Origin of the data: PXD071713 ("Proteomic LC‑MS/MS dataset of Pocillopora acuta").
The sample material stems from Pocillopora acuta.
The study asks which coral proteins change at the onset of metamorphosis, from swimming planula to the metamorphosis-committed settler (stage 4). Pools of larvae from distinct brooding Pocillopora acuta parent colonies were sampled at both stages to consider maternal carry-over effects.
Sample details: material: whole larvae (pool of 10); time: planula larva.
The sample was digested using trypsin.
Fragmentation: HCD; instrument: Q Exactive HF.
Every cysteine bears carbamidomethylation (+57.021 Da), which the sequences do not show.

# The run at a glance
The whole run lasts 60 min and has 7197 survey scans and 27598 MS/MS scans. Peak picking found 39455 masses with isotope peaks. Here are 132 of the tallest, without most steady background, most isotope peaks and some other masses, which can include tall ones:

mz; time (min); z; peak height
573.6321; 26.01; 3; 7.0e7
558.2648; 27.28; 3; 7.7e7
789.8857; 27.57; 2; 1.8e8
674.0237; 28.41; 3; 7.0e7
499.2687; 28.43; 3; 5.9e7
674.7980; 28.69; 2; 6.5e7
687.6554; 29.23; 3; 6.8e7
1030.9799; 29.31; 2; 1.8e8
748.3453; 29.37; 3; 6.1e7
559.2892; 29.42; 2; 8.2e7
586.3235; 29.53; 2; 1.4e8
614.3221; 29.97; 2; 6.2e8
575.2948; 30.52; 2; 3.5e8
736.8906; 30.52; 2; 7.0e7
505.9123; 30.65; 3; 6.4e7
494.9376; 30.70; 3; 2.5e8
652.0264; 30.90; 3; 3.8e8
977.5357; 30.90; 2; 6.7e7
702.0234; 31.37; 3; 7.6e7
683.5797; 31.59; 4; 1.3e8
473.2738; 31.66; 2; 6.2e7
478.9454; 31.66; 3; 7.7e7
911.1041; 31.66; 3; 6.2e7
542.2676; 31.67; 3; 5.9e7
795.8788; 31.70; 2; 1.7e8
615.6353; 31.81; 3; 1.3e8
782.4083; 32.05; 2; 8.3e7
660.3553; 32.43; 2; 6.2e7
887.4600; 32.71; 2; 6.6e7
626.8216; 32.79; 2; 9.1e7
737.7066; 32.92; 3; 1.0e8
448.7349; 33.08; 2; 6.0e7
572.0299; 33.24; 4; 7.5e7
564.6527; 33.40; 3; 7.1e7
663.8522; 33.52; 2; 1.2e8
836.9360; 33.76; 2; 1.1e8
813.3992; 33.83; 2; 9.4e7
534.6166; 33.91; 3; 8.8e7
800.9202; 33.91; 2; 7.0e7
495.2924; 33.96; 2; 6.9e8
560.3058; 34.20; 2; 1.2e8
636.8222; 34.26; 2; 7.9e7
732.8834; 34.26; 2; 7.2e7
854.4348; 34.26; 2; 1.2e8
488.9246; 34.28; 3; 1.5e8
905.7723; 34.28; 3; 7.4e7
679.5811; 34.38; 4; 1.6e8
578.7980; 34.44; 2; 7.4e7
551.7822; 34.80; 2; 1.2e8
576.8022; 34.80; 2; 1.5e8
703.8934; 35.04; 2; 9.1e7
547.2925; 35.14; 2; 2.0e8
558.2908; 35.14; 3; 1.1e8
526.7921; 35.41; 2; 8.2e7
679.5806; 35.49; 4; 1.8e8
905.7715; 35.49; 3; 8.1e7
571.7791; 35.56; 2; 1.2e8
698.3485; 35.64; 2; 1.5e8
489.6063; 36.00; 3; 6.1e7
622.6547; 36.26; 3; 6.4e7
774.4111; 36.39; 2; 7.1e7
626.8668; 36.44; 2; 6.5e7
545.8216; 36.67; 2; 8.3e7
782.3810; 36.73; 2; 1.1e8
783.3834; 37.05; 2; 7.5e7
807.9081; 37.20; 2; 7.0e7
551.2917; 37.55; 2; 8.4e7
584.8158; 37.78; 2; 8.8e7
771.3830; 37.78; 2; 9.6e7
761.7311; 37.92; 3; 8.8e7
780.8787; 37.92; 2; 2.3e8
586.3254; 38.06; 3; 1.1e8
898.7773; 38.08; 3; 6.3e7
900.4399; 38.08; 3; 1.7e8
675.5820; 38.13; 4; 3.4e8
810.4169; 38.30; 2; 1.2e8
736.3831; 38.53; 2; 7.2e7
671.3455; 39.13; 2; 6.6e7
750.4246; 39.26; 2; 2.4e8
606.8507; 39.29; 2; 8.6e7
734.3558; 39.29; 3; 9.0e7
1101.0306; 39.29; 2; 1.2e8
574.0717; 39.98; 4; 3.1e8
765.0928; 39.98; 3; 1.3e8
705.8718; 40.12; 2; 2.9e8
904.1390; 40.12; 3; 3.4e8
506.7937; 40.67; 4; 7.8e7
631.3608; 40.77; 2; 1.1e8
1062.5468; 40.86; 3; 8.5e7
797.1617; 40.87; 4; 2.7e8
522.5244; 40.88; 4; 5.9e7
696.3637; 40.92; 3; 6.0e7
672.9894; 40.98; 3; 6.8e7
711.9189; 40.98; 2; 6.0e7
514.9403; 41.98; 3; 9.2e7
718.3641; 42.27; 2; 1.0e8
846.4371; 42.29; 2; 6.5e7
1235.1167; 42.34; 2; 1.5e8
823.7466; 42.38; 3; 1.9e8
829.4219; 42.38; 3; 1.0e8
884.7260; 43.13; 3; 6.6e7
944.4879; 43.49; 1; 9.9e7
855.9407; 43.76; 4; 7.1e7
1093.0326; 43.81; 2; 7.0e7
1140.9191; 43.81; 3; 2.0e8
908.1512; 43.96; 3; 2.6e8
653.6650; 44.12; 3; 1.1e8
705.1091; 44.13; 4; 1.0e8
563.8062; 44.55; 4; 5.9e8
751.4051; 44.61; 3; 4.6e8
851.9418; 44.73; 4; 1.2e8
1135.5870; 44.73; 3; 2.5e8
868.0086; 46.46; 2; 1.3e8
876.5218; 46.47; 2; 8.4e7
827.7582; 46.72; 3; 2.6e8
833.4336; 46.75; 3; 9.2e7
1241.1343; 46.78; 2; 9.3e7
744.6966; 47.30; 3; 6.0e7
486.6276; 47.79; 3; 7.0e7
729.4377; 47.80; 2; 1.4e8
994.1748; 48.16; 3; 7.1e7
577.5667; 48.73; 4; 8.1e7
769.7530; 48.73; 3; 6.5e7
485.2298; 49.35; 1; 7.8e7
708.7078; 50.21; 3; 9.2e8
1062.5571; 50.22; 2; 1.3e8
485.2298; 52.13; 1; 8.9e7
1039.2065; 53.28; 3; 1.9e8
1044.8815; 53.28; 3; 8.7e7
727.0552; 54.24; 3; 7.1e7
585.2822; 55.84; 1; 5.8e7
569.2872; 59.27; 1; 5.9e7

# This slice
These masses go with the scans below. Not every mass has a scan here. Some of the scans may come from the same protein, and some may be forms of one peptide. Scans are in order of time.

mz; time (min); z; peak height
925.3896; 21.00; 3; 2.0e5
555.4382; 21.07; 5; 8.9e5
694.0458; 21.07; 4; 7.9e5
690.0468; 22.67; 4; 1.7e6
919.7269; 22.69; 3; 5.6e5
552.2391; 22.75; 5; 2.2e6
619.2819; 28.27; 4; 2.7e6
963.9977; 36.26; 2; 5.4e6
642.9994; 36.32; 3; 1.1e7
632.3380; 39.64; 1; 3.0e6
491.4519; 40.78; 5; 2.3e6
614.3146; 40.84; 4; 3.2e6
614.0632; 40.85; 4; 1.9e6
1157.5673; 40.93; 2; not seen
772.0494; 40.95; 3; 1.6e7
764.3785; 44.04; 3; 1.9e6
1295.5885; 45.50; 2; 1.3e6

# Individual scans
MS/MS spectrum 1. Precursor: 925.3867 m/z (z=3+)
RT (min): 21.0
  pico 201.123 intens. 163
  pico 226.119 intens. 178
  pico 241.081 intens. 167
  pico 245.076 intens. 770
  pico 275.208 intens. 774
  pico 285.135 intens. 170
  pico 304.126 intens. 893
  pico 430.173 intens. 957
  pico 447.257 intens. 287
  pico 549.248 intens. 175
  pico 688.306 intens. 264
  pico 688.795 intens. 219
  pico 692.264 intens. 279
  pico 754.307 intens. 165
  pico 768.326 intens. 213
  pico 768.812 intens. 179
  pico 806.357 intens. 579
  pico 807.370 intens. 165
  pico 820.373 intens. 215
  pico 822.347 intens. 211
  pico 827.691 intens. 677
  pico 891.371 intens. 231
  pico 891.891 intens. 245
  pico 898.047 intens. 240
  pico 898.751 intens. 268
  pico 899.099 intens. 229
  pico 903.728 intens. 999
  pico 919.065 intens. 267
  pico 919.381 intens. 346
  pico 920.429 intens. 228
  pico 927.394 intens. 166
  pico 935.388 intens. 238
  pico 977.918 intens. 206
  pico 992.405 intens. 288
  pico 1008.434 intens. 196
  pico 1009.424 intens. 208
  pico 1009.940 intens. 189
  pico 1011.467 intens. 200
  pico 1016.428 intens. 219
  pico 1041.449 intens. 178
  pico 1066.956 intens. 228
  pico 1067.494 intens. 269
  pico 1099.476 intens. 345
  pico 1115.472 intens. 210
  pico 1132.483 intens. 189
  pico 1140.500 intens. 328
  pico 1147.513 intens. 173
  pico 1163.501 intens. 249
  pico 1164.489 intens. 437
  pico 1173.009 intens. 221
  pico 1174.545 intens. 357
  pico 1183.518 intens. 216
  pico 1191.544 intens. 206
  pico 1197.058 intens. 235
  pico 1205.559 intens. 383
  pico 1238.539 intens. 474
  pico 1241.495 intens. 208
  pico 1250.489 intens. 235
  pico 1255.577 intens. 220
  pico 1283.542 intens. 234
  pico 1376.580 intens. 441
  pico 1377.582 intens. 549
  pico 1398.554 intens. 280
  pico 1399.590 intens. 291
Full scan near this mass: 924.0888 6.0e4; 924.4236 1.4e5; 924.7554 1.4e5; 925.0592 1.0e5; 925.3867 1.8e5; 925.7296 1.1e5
First choice: YEHFDKGDYQ(deam)DHGNYFM(ox)YGDKK
P(correct): 45%
Alternatives: YEHFDKGDYQDHGN(deam)YFM(ox)YGDKK - 30%
The peaks do not settle the modification site.
Peak annotations for the leading candidate: y2+ at 275.21 | b3+ at 430.17 | y4+ at 447.26 | y11++ at 688.31 | b5+ at 692.26 | b12++ at 768.81 | b6+ at 820.37 | y14++ at 891.89 | parent-H2O+++ at 919.38 | y16++ at 977.92 | b8+ at 992.41 | b16++ at 1009.42 | y8+ at 1067.49 | y18++ at 1099.48 | y9-H2O+ at 1163.50 | y9-NH3+ at 1164.49 | y19++ at 1173.01 | y10+ at 1238.54 | b20-H2O++ at 1241.50 | b20++ at 1250.49

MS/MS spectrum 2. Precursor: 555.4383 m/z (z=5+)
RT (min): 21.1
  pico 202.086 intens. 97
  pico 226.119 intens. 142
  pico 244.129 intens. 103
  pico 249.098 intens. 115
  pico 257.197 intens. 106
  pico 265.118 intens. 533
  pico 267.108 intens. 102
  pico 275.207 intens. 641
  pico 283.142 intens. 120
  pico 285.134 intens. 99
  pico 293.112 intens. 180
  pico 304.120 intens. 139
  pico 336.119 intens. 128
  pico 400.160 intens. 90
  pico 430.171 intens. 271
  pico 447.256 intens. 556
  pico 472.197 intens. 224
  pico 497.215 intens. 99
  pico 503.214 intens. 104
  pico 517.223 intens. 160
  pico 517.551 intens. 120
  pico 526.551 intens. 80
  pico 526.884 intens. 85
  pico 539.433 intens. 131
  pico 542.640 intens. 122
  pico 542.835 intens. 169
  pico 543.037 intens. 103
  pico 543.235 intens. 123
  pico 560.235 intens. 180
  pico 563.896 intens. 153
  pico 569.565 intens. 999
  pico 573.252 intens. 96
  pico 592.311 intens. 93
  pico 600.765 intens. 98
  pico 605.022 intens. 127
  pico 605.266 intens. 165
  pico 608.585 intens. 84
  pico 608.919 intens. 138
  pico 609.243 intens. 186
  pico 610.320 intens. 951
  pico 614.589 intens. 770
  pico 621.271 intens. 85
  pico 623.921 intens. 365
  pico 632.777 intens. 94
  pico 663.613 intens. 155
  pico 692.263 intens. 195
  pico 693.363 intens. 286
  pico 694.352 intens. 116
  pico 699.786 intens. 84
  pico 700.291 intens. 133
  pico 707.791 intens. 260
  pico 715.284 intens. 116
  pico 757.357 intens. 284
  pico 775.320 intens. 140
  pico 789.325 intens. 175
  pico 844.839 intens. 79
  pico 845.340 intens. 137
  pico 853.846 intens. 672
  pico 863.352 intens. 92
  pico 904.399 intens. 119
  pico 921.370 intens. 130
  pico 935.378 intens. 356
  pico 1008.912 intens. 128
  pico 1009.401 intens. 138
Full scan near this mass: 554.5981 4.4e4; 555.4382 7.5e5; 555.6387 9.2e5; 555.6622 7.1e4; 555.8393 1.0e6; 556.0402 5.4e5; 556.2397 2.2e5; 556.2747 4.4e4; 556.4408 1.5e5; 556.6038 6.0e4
First choice: YEHFDKGDYQDHGNYFM(ox)YGDKK
P(correct): 90%
Alternatives: nothing close
Peak annotations: internal DK at 244.13 | internal EH-H2O at 249.10 | y2-H2O+ at 257.20 | a2+ at 265.12 | internal EH at 267.11 | y2+ at 275.21 | internal HF at 285.13 | b2+ at 293.11 | internal GDY at 336.12 | internal HFD at 400.16 | b3+ at 430.17 | y4+ at 447.26 | internal HGNY at 472.20 | parent-CH4SO^5 at 542.64 | parent-CH4SO^5 isotope at 542.84 | parent-CH4SO^5 2nd isotope at 543.04 | parent-CH4SO^5 3rd isotope at 543.24 | b14+++ at 569.57 | y5-H2O+ at 592.31 | y5+ at 610.32 | b15+++ at 623.92 | b5+ at 692.26 | b11++ at 699.79 | b11++ isotope at 700.29 | y6+ at 757.36 | b14-H2O++ at 844.84 | b14-NH3++ at 845.34 | b14++ at 853.85 | b15++ at 935.38 | b16++ at 1008.91

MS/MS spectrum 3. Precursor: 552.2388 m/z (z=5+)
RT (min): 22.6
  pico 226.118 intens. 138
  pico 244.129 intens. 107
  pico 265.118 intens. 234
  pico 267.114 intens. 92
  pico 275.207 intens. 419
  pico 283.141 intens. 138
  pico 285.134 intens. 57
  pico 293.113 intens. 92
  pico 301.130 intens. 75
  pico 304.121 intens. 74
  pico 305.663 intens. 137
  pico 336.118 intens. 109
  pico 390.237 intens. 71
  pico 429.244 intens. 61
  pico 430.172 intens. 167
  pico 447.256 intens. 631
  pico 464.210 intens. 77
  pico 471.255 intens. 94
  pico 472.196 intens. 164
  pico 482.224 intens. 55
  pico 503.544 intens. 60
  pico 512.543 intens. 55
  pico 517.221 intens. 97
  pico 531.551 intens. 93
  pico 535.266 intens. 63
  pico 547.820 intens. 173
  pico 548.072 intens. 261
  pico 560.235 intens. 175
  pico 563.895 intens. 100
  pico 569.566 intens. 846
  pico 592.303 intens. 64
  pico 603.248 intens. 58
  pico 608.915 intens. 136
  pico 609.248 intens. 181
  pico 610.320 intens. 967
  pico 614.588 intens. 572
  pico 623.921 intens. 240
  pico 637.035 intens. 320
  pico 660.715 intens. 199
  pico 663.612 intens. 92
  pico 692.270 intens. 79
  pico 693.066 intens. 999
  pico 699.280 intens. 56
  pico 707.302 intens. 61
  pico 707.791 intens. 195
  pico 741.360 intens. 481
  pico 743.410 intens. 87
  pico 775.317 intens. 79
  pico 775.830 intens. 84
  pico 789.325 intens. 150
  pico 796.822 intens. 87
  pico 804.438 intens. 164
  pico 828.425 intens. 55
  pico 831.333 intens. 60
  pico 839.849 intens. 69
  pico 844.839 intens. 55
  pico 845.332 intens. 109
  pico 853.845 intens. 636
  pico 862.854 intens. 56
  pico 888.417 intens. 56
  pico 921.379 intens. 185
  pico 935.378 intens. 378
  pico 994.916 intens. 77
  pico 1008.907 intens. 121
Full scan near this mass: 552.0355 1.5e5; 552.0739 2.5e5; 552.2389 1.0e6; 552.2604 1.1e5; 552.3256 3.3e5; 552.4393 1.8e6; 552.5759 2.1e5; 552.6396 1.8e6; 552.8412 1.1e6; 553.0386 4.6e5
Relative to scan 2, this peptide measures about 16.00 Da lighter. Shared peaks include that scan's b14++, b14+++, b15++, b15+++, b16++, y2+, y4+ and y5+. Moved by the same mass: scan 2's y6+ to 741.36.
First choice: YEHFDKGDYQDHGNYFMYGDKK
P(correct): 99%
Alternatives: nothing close
Peak annotations: internal DK at 244.13 | a2+ at 265.12 | y2+ at 275.21 | internal HF at 285.13 | b2+ at 293.11 | y5++ at 305.66 | internal GDY at 336.12 | y3+ at 390.24 | y4-H2O+ at 429.24 | b3+ at 430.17 | y4+ at 447.26 | internal KGDY at 464.21 | internal HGNY at 472.20 | b12+++ at 512.54 | b13+++ at 531.55 | b14+++ at 569.57 | y5-H2O+ at 592.30 | y5+ at 610.32 | b15+++ at 623.92 | b5+ at 692.27 | y6+ at 741.36 | b13++ at 796.82 | b14-H2O++ at 844.84 | b14-NH3++ at 845.33 | b14++ at 853.85 | b15++ at 935.38 | b16++ at 1008.91

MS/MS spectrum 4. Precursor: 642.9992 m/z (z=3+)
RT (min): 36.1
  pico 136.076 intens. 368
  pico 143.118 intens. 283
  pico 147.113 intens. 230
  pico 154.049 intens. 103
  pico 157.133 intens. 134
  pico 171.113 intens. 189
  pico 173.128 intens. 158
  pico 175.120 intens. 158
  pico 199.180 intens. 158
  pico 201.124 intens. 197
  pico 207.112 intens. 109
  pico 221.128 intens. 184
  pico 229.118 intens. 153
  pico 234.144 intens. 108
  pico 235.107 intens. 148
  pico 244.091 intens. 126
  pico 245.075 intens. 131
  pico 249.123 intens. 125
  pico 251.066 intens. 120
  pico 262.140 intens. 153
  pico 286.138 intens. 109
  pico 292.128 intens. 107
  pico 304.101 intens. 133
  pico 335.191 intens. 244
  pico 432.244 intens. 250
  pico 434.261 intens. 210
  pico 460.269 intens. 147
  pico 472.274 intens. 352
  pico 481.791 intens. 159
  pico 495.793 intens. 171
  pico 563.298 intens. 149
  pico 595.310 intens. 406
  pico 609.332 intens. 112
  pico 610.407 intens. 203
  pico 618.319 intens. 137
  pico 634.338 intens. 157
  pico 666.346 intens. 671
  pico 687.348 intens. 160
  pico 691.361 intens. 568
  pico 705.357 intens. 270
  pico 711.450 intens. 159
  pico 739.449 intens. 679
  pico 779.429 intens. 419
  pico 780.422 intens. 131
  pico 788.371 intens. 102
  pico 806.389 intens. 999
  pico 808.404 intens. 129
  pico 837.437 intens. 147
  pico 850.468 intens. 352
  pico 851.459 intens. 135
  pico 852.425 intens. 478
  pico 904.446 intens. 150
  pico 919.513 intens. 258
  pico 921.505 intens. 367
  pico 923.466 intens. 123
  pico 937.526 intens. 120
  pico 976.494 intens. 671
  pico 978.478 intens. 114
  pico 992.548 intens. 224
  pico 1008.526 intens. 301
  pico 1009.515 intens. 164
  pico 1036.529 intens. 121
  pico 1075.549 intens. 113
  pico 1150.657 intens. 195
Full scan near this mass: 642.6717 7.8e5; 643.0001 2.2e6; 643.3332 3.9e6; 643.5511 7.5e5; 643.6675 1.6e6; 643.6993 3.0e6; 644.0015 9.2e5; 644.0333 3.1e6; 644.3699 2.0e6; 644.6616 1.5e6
First choice: NKFDISFVGIDGAEVTSK
P(correct): 99%
Alternatives: nothing close
Peak annotations: y1+ at 147.11 | y2+ at 234.14 | internal DGA at 244.09 | internal GID at 286.14 | y3+ at 335.19 | y4+ at 434.26 | y5+ at 563.30 | b5+ at 618.32 | y6+ at 634.34 | b6-H2O+ at 687.35 | y7+ at 691.36 | b6+ at 705.36 | y8-H2O+ at 788.37 | y8+ at 806.39 | b7+ at 852.43 | y10+ at 976.49 | b9+ at 1008.53 | y11+ at 1075.55

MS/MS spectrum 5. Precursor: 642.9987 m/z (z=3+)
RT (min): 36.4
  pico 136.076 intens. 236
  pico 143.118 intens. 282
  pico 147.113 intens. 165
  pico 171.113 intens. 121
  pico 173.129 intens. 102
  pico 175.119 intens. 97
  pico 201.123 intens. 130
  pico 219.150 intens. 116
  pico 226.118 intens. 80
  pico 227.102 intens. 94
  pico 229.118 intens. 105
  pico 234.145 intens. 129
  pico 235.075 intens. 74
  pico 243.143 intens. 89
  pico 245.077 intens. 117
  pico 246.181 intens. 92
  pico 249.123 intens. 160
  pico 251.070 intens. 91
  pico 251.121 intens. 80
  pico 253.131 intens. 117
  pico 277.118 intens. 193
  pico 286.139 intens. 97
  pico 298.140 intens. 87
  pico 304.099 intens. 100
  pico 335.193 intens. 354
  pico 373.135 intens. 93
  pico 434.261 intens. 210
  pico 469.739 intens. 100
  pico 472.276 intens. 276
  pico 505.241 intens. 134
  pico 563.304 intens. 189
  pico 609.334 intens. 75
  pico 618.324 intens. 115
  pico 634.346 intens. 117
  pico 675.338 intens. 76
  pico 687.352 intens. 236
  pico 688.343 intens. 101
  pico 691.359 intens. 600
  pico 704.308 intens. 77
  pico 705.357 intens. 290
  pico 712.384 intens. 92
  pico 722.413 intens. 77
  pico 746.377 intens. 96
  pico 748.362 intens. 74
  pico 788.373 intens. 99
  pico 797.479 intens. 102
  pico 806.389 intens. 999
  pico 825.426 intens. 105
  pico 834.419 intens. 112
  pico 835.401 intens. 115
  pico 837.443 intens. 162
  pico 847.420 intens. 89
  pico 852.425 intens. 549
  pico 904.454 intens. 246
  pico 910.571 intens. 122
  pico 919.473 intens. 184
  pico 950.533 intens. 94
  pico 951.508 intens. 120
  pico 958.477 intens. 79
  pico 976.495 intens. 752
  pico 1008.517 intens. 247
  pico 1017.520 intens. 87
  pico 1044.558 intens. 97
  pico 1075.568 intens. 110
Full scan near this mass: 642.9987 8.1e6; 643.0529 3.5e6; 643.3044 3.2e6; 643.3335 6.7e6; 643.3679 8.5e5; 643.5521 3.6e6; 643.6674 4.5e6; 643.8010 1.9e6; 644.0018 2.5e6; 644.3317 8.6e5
The same precursor as scan 4 and at about the same time. Recurring here: that scan's y3+, y4+, y5+, y6+, y7+, y8+, y10+ and y11+.
First choice: NKFDISFVGIDGAEVTSK
P(correct): 99%
Alternatives: nothing close
Peak annotations: internal GI-CO at 143.12 | y1+ at 147.11 | internal GI at 171.11 | internal IS-CO at 173.13 | internal IS at 201.12 | b2-NH3+ at 226.12 | internal DI at 229.12 | y2+ at 234.15 | b2+ at 243.14 | internal GID at 286.14 | y3+ at 335.19 | internal DGAE at 373.14 | y4+ at 434.26 | b4+ at 505.24 | y5+ at 563.30 | b5+ at 618.32 | y6+ at 634.35 | b6-H2O+ at 687.35 | y7+ at 691.36 | b6+ at 705.36 | y8-H2O+ at 788.37 | y8+ at 806.39 | b7-H2O+ at 834.42 | b7-NH3+ at 835.40 | b16++ at 847.42 | b7+ at 852.43 | y9+ at 919.47 | y10-H2O+ at 958.48 | y10+ at 976.50 | b9+ at 1008.52 | y11+ at 1075.57

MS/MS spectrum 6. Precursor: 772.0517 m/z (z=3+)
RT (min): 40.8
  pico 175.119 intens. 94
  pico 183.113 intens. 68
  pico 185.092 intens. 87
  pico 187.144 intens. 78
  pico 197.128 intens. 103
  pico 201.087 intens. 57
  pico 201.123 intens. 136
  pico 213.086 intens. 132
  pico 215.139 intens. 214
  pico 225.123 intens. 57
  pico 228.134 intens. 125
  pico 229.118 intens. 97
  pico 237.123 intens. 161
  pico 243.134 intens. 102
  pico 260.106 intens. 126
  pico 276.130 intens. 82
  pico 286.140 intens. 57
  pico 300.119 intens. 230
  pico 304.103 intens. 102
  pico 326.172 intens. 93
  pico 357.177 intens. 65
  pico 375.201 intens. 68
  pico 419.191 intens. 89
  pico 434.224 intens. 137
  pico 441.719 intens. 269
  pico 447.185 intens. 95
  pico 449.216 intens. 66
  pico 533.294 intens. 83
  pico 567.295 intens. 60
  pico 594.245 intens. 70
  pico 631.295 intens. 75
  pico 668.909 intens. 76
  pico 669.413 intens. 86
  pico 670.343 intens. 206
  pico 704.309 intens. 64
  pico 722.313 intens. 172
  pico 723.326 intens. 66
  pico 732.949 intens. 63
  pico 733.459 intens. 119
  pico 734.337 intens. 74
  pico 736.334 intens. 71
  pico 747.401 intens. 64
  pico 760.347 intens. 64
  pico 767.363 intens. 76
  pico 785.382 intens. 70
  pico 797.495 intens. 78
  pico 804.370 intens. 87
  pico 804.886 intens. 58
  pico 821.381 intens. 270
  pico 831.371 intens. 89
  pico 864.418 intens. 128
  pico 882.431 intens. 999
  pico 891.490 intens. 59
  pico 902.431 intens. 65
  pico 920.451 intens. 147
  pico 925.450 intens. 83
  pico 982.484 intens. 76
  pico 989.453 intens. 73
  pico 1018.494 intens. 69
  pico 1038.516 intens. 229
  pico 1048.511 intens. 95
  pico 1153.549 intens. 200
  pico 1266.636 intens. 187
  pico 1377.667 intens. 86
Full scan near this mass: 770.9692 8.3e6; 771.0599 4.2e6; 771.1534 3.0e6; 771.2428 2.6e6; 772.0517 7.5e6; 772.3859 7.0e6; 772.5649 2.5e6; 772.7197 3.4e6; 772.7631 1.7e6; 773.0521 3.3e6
First choice: SPDFFQVVQLDGVPDHVGTEK
P(correct): 99%
Alternatives: nothing close
Peak annotations: b2+ at 185.09 | internal VP at 197.13 | internal LD-CO at 201.12 | internal PD at 213.09 | internal QV at 228.13 | internal LD at 229.12 | internal LDG at 286.14 | b3+ at 300.12 | internal QLD at 357.18 | internal FQV at 375.20 | a4+ at 419.19 | y4+ at 434.22 | y8++ at 441.72 | b4+ at 447.19 | internal VPDH at 449.22 | y5+ at 533.29 | b6-H2O+ at 704.31 | b6+ at 722.31 | y7-H2O+ at 767.36 | y7+ at 785.38 | b7+ at 821.38 | y8-H2O+ at 864.42 | y8+ at 882.43 | b8-H2O+ at 902.43 | b8+ at 920.45 | y10+ at 1038.52 | b9+ at 1048.51 | y11+ at 1153.55 | y12+ at 1266.64 | y13-NH3+ at 1377.67

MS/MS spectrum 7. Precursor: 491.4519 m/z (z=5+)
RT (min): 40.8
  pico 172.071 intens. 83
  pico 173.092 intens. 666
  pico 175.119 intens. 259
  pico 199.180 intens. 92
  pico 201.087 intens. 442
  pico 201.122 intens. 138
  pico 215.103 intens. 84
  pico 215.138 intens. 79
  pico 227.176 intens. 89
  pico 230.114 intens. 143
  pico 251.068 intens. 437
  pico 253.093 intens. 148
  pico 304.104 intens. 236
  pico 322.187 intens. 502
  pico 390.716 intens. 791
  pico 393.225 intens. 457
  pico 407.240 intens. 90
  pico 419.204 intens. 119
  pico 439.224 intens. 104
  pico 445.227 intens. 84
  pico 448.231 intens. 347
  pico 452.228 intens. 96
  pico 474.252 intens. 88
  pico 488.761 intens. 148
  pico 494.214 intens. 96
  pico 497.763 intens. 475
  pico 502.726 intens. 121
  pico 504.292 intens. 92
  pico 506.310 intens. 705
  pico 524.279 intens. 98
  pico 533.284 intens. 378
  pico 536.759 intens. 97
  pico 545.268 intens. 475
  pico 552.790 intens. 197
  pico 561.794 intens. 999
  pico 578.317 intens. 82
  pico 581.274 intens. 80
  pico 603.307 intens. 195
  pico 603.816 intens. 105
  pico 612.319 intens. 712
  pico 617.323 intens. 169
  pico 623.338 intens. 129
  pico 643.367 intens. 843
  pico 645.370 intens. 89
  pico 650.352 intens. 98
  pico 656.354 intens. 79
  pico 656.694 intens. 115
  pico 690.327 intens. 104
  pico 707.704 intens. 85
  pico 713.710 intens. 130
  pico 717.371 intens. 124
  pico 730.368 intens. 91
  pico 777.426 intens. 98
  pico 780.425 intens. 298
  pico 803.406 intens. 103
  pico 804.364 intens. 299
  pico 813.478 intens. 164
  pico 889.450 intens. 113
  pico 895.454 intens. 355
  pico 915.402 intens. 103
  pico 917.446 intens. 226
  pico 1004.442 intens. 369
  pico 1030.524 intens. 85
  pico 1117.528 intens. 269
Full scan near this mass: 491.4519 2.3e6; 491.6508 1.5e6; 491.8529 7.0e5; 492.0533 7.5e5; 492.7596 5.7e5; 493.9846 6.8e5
First choice: AENGDVFRDLLTGAVDHHIAFR
P(correct): 99%
Alternatives: nothing close
Peak annotations: internal NG at 172.07 | a2+ at 173.09 | y1+ at 175.12 | internal LL-CO at 199.18 | b2+ at 201.09 | internal DV at 215.10 | internal LT at 215.14 | internal LL at 227.18 | internal TGA at 230.11 | internal DH at 253.09 | y2+ at 322.19 | y6++ at 390.72 | y3+ at 393.23 | internal FRD at 419.20 | y7-H2O++ at 439.22 | y7++ at 448.23 | y8-H2O++ at 488.76 | b9-NH3++ at 494.21 | y8++ at 497.76 | b9++ at 502.73 | y4+ at 506.31 | y9-H2O++ at 524.28 | y9++ at 533.28 | y10-H2O++ at 552.79 | y10++ at 561.79 | y11-H2O++ at 603.31 | y11++ at 612.32 | y16+++ at 623.34 | y5+ at 643.37 | y17+++ at 656.35 | y17+++ isotope at 656.69 | y19+++ at 713.71 | b14++ at 730.37 | y6+ at 780.43 | y7+ at 895.45 | b9+ at 1004.44 | b10+ at 1117.53

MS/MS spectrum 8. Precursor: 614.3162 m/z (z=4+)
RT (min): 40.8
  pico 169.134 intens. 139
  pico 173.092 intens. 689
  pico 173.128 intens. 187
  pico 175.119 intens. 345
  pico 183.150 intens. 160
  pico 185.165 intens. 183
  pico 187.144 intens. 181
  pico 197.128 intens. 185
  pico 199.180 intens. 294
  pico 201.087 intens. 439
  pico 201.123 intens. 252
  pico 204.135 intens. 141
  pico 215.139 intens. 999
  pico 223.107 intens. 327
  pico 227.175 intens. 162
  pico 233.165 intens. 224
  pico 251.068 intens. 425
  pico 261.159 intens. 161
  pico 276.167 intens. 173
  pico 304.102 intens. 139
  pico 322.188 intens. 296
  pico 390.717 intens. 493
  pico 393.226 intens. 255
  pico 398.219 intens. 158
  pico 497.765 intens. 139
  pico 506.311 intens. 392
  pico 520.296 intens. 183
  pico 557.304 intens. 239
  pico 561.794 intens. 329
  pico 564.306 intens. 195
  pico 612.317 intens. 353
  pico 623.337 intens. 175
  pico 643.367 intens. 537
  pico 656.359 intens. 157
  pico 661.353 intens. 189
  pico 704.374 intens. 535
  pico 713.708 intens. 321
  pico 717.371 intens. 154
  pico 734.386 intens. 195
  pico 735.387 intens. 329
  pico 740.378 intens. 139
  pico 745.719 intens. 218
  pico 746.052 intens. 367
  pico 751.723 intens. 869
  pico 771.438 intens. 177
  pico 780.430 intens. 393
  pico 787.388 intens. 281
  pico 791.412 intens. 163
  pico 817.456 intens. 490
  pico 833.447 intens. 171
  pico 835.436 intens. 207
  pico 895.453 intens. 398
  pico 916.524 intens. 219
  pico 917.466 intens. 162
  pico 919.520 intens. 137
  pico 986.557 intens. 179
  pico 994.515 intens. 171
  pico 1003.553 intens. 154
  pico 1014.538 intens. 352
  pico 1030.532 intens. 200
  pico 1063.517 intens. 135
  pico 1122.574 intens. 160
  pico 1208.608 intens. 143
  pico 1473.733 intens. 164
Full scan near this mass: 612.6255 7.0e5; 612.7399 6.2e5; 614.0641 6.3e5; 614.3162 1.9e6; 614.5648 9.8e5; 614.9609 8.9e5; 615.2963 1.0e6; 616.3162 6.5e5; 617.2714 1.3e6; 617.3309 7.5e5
First choice: AENGDVFRDLLTGAVDHHIAFR picked at isotope +1
P(correct): 90%
Alternatives: AEN(deam)GDVFRDLLTGAVDHHIAFR - 10%
Either deamidation, or the instrument picked a heavier isotope.
Peak annotations for the leading candidate: a2+ at 173.09 | y1+ at 175.12 | b2+ at 201.09 | y2+ at 322.19 | y6++ at 390.72 | y3+ at 393.23 | y8++ at 497.77 | y4+ at 506.31 | y10++ at 561.79 | y11++ at 612.32 | y16+++ at 623.34 | y5+ at 643.37 | y17+++ at 656.36 | y19+++ at 713.71 | y20+++ at 751.72 | y6+ at 780.43 | y7+ at 895.45 | y8+ at 994.52 | y10+ at 1122.57

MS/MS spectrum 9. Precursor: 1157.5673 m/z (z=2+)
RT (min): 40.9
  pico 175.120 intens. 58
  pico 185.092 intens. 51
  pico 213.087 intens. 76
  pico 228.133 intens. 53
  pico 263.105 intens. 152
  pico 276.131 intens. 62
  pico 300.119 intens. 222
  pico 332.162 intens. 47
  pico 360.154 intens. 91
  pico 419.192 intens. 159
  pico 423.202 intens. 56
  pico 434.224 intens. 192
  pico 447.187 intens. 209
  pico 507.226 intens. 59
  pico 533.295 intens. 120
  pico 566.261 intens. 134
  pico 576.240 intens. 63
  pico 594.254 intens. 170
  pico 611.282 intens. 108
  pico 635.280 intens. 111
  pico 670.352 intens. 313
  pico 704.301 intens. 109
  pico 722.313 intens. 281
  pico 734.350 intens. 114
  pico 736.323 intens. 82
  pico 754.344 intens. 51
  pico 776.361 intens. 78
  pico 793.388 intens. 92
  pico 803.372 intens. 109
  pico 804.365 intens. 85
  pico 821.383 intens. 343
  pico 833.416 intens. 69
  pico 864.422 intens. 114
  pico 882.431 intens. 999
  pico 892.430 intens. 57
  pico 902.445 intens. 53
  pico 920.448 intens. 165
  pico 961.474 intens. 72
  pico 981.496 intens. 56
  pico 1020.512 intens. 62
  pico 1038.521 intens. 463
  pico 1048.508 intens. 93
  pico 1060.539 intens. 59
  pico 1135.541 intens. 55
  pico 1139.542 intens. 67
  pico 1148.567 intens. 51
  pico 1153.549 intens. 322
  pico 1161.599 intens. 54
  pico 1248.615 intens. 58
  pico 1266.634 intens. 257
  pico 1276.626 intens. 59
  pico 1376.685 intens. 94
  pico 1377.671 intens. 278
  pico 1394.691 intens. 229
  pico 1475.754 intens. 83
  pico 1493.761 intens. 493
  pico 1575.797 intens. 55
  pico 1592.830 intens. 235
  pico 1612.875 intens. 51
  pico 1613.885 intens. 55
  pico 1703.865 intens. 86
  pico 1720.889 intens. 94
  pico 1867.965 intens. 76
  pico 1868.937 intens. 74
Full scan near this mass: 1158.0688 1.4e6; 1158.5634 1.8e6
The same neutral mass as scan 6, in a different charge state and at about the same time. Recurring here: that scan's b8+, b9+, y4+, y5+, y8+, y10+, y11+ and y12+.
First choice: SPDFFQVVQLDGVPDHVGTEK
P(correct): 99%
Alternatives: nothing close
Peak annotations: b2+ at 185.09 | internal PD at 213.09 | internal QV at 228.13 | b3+ at 300.12 | internal PDF at 360.15 | a4+ at 419.19 | internal FFQ at 423.20 | y4+ at 434.22 | b4+ at 447.19 | internal PDFF at 507.23 | y5+ at 533.30 | a5+ at 566.26 | b5-H2O+ at 576.24 | b5+ at 594.25 | internal PDFFQ at 635.28 | y6+ at 670.35 | b6-H2O+ at 704.30 | b6+ at 722.31 | internal PDFFQV at 734.35 | a7+ at 793.39 | b7-H2O+ at 803.37 | b7+ at 821.38 | y8-H2O+ at 864.42 | y8+ at 882.43 | b8-H2O+ at 902.45 | b8+ at 920.45 | y9+ at 981.50 | y10-H2O+ at 1020.51 | y10+ at 1038.52 | b9+ at 1048.51 | y11-H2O+ at 1135.54 | parent-H2O++ at 1148.57 | y11+ at 1153.55 | b10+ at 1161.60 | y12-H2O+ at 1248.62 | y12+ at 1266.63 | b11+ at 1276.63 | y13-H2O+ at 1376.69 | y13-NH3+ at 1377.67 | y13+ at 1394.69 | y14-H2O+ at 1475.75 | y14+ at 1493.76 | y15-NH3+ at 1575.80 | y15+ at 1592.83 | y16-NH3+ at 1703.87 | y16+ at 1720.89 | y17+ at 1867.97

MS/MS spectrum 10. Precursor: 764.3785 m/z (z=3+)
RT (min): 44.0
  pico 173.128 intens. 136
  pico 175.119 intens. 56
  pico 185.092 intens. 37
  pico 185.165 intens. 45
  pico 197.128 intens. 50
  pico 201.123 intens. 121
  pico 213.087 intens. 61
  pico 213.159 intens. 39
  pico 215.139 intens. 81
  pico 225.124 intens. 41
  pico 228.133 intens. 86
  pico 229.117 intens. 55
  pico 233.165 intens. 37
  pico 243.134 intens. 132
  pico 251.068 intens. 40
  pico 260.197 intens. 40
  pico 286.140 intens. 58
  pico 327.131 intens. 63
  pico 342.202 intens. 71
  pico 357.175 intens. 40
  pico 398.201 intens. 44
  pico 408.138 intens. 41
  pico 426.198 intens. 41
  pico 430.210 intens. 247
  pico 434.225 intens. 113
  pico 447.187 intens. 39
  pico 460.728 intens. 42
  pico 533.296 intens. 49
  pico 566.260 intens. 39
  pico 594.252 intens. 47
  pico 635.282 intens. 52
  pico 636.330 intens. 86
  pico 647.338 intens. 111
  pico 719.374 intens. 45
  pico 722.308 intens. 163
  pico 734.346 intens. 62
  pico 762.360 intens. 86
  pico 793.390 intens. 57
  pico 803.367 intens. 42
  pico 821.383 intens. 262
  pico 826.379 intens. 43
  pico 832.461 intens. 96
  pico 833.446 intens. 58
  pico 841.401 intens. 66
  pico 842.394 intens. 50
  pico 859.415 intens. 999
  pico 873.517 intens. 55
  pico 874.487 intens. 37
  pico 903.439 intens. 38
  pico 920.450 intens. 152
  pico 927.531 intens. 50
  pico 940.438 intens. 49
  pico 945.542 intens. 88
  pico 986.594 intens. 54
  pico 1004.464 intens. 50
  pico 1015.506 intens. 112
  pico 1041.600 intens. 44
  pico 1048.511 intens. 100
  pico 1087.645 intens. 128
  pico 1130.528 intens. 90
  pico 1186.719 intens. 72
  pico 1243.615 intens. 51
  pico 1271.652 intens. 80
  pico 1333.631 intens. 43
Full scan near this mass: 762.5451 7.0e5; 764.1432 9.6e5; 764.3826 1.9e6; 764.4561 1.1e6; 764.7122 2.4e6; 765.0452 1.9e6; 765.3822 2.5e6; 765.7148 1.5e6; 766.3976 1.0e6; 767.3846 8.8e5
First choice: SPDFFQVVQLDGVPDNVGTEK
P(correct): 99%
Alternatives: nothing close
Peak annotations: b2+ at 185.09 | internal VP at 197.13 | internal LD-CO at 201.12 | internal PD at 213.09 | internal QV at 228.13 | internal LD at 229.12 | internal LDG at 286.14 | internal PDN at 327.13 | internal QLD at 357.18 | internal VPDN at 426.20 | y8++ at 430.21 | y4+ at 434.23 | b4+ at 447.19 | y5+ at 533.30 | a5+ at 566.26 | b5+ at 594.25 | internal PDFFQ at 635.28 | y6+ at 647.34 | b6+ at 722.31 | internal PDFFQV at 734.35 | y7+ at 762.36 | a7+ at 793.39 | b7-H2O+ at 803.37 | b7+ at 821.38 | y8-H2O+ at 841.40 | y8-NH3+ at 842.39 | y8+ at 859.42 | b8+ at 920.45 | y10+ at 1015.51 | b9+ at 1048.51 | y11+ at 1130.53 | y12+ at 1243.62 | b12+ at 1333.63

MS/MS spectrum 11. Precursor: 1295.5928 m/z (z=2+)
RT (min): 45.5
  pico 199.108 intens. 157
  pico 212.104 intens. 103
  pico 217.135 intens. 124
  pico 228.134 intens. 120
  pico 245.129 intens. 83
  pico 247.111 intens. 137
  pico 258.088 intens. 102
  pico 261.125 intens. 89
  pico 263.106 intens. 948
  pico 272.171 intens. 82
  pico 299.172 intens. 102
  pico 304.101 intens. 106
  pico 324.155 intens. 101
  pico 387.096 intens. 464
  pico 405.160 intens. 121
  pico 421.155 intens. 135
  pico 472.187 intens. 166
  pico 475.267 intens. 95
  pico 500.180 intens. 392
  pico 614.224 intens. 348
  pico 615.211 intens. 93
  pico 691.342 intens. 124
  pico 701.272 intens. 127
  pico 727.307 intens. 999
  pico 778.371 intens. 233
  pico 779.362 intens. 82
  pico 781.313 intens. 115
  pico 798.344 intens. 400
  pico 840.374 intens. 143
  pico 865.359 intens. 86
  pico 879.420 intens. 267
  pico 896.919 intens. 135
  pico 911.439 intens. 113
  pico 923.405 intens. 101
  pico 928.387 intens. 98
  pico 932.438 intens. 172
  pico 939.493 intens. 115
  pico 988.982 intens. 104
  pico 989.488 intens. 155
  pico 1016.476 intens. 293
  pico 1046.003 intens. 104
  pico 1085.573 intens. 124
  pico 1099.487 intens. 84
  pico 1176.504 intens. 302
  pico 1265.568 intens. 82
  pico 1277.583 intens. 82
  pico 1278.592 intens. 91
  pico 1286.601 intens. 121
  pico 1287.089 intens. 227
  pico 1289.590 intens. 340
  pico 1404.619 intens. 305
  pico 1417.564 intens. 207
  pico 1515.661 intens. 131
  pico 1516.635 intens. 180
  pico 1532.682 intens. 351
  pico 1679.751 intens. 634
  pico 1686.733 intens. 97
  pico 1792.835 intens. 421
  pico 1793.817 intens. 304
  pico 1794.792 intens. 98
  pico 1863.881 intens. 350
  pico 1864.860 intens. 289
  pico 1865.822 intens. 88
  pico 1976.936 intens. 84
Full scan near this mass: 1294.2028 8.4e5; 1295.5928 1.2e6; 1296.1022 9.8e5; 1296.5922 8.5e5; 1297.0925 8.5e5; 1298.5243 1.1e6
First choice: CN(-nh3)EINLALFQDLCHTSSEQTAR
P(correct): 75%
Alternatives: nothing close
Peak annotations: internal IN at 228.13 | internal NLA at 299.17 | b3+ at 387.10 | internal TSSE at 405.16 | a4+ at 472.19 | y4+ at 475.27 | b4+ at 500.18 | b5+ at 614.22 | y6+ at 691.34 | b6+ at 727.31 | y7+ at 778.37 | b7-NH3+ at 781.31 | b7+ at 798.34 | y14++ at 840.37 | y8+ at 879.42 | y15++ at 896.92 | b8+ at 911.44 | y16++ at 932.44 | y17++ at 988.98 | y17++ isotope at 989.49 | y9+ at 1016.48 | y18++ at 1046.00 | y10+ at 1176.50 | parent-H2O++ at 1286.60 | parent-NH3++ at 1287.09 | y11+ at 1289.59 | y12+ at 1404.62 | y13-NH3+ at 1515.66 | y13+ at 1532.68 | y14+ at 1679.75 | y15+ at 1792.84 | b15-H2O+ at 1794.79 | y16+ at 1863.88 | y17+ at 1976.94

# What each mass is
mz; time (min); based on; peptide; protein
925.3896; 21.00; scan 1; YEHFDKGDYQ(deam)DHGNYFM(ox)YGDKK (only a guess); a variant or close relative of Uncharacterized protein (A0AAU9WU19), if the peptide is right
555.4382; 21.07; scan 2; YEHFDKGDYQDHGNYFM(ox)YGDKK; a variant or close relative of Uncharacterized protein (A0AAU9WU19)
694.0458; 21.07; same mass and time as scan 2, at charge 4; YEHFDKGDYQDHGNYFM(ox)YGDKK; a variant or close relative of Uncharacterized protein (A0AAU9WU19)
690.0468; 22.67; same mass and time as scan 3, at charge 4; YEHFDKGDYQDHGNYFMYGDKK; a variant or close relative of Uncharacterized protein (A0AAU9WU19)
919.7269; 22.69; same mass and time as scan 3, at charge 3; YEHFDKGDYQDHGNYFMYGDKK; a variant or close relative of Uncharacterized protein (A0AAU9WU19)
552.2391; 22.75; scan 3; YEHFDKGDYQDHGNYFMYGDKK; a variant or close relative of Uncharacterized protein (A0AAU9WU19)
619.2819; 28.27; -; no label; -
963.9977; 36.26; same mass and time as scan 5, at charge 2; NKFDISFVGIDGAEVTSK; a variant or close relative of Uncharacterized protein (A0AAU9WU19)
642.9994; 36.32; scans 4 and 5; NKFDISFVGIDGAEVTSK; a variant or close relative of Uncharacterized protein (A0AAU9WU19)
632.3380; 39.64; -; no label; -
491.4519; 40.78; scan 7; AENGDVFRDLLTGAVDHHIAFR; Uncharacterized protein (A0AAU9WU19)
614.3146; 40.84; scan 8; AENGDVFRDLLTGAVDHHIAFR picked at isotope +1; Uncharacterized protein (A0AAU9WU19)
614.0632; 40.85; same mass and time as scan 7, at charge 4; AENGDVFRDLLTGAVDHHIAFR; Uncharacterized protein (A0AAU9WU19)
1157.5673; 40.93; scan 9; SPDFFQVVQLDGVPDHVGTEK; a variant or close relative of Uncharacterized protein (A0AAU9WU19)
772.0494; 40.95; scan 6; SPDFFQVVQLDGVPDHVGTEK; a variant or close relative of Uncharacterized protein (A0AAU9WU19)
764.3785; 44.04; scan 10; SPDFFQVVQLDGVPDNVGTEK; a variant or close relative of Uncharacterized protein (A0AAU9WU19)
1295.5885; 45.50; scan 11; CN(-nh3)EINLALFQDLCHTSSEQTAR (uncertain); a variant or close relative of Uncharacterized protein (A0AAU9WU19), if the peptide is right

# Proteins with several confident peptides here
- Scans 2, 3, 4, 5, 6, 7, 8, 9 and 10: 5 peptides of Uncharacterized protein (PMEA_00012008, A0AAU9WU19, Pocillopora meandrina) or of its close relatives. Scans 1 and 11 may belong here too.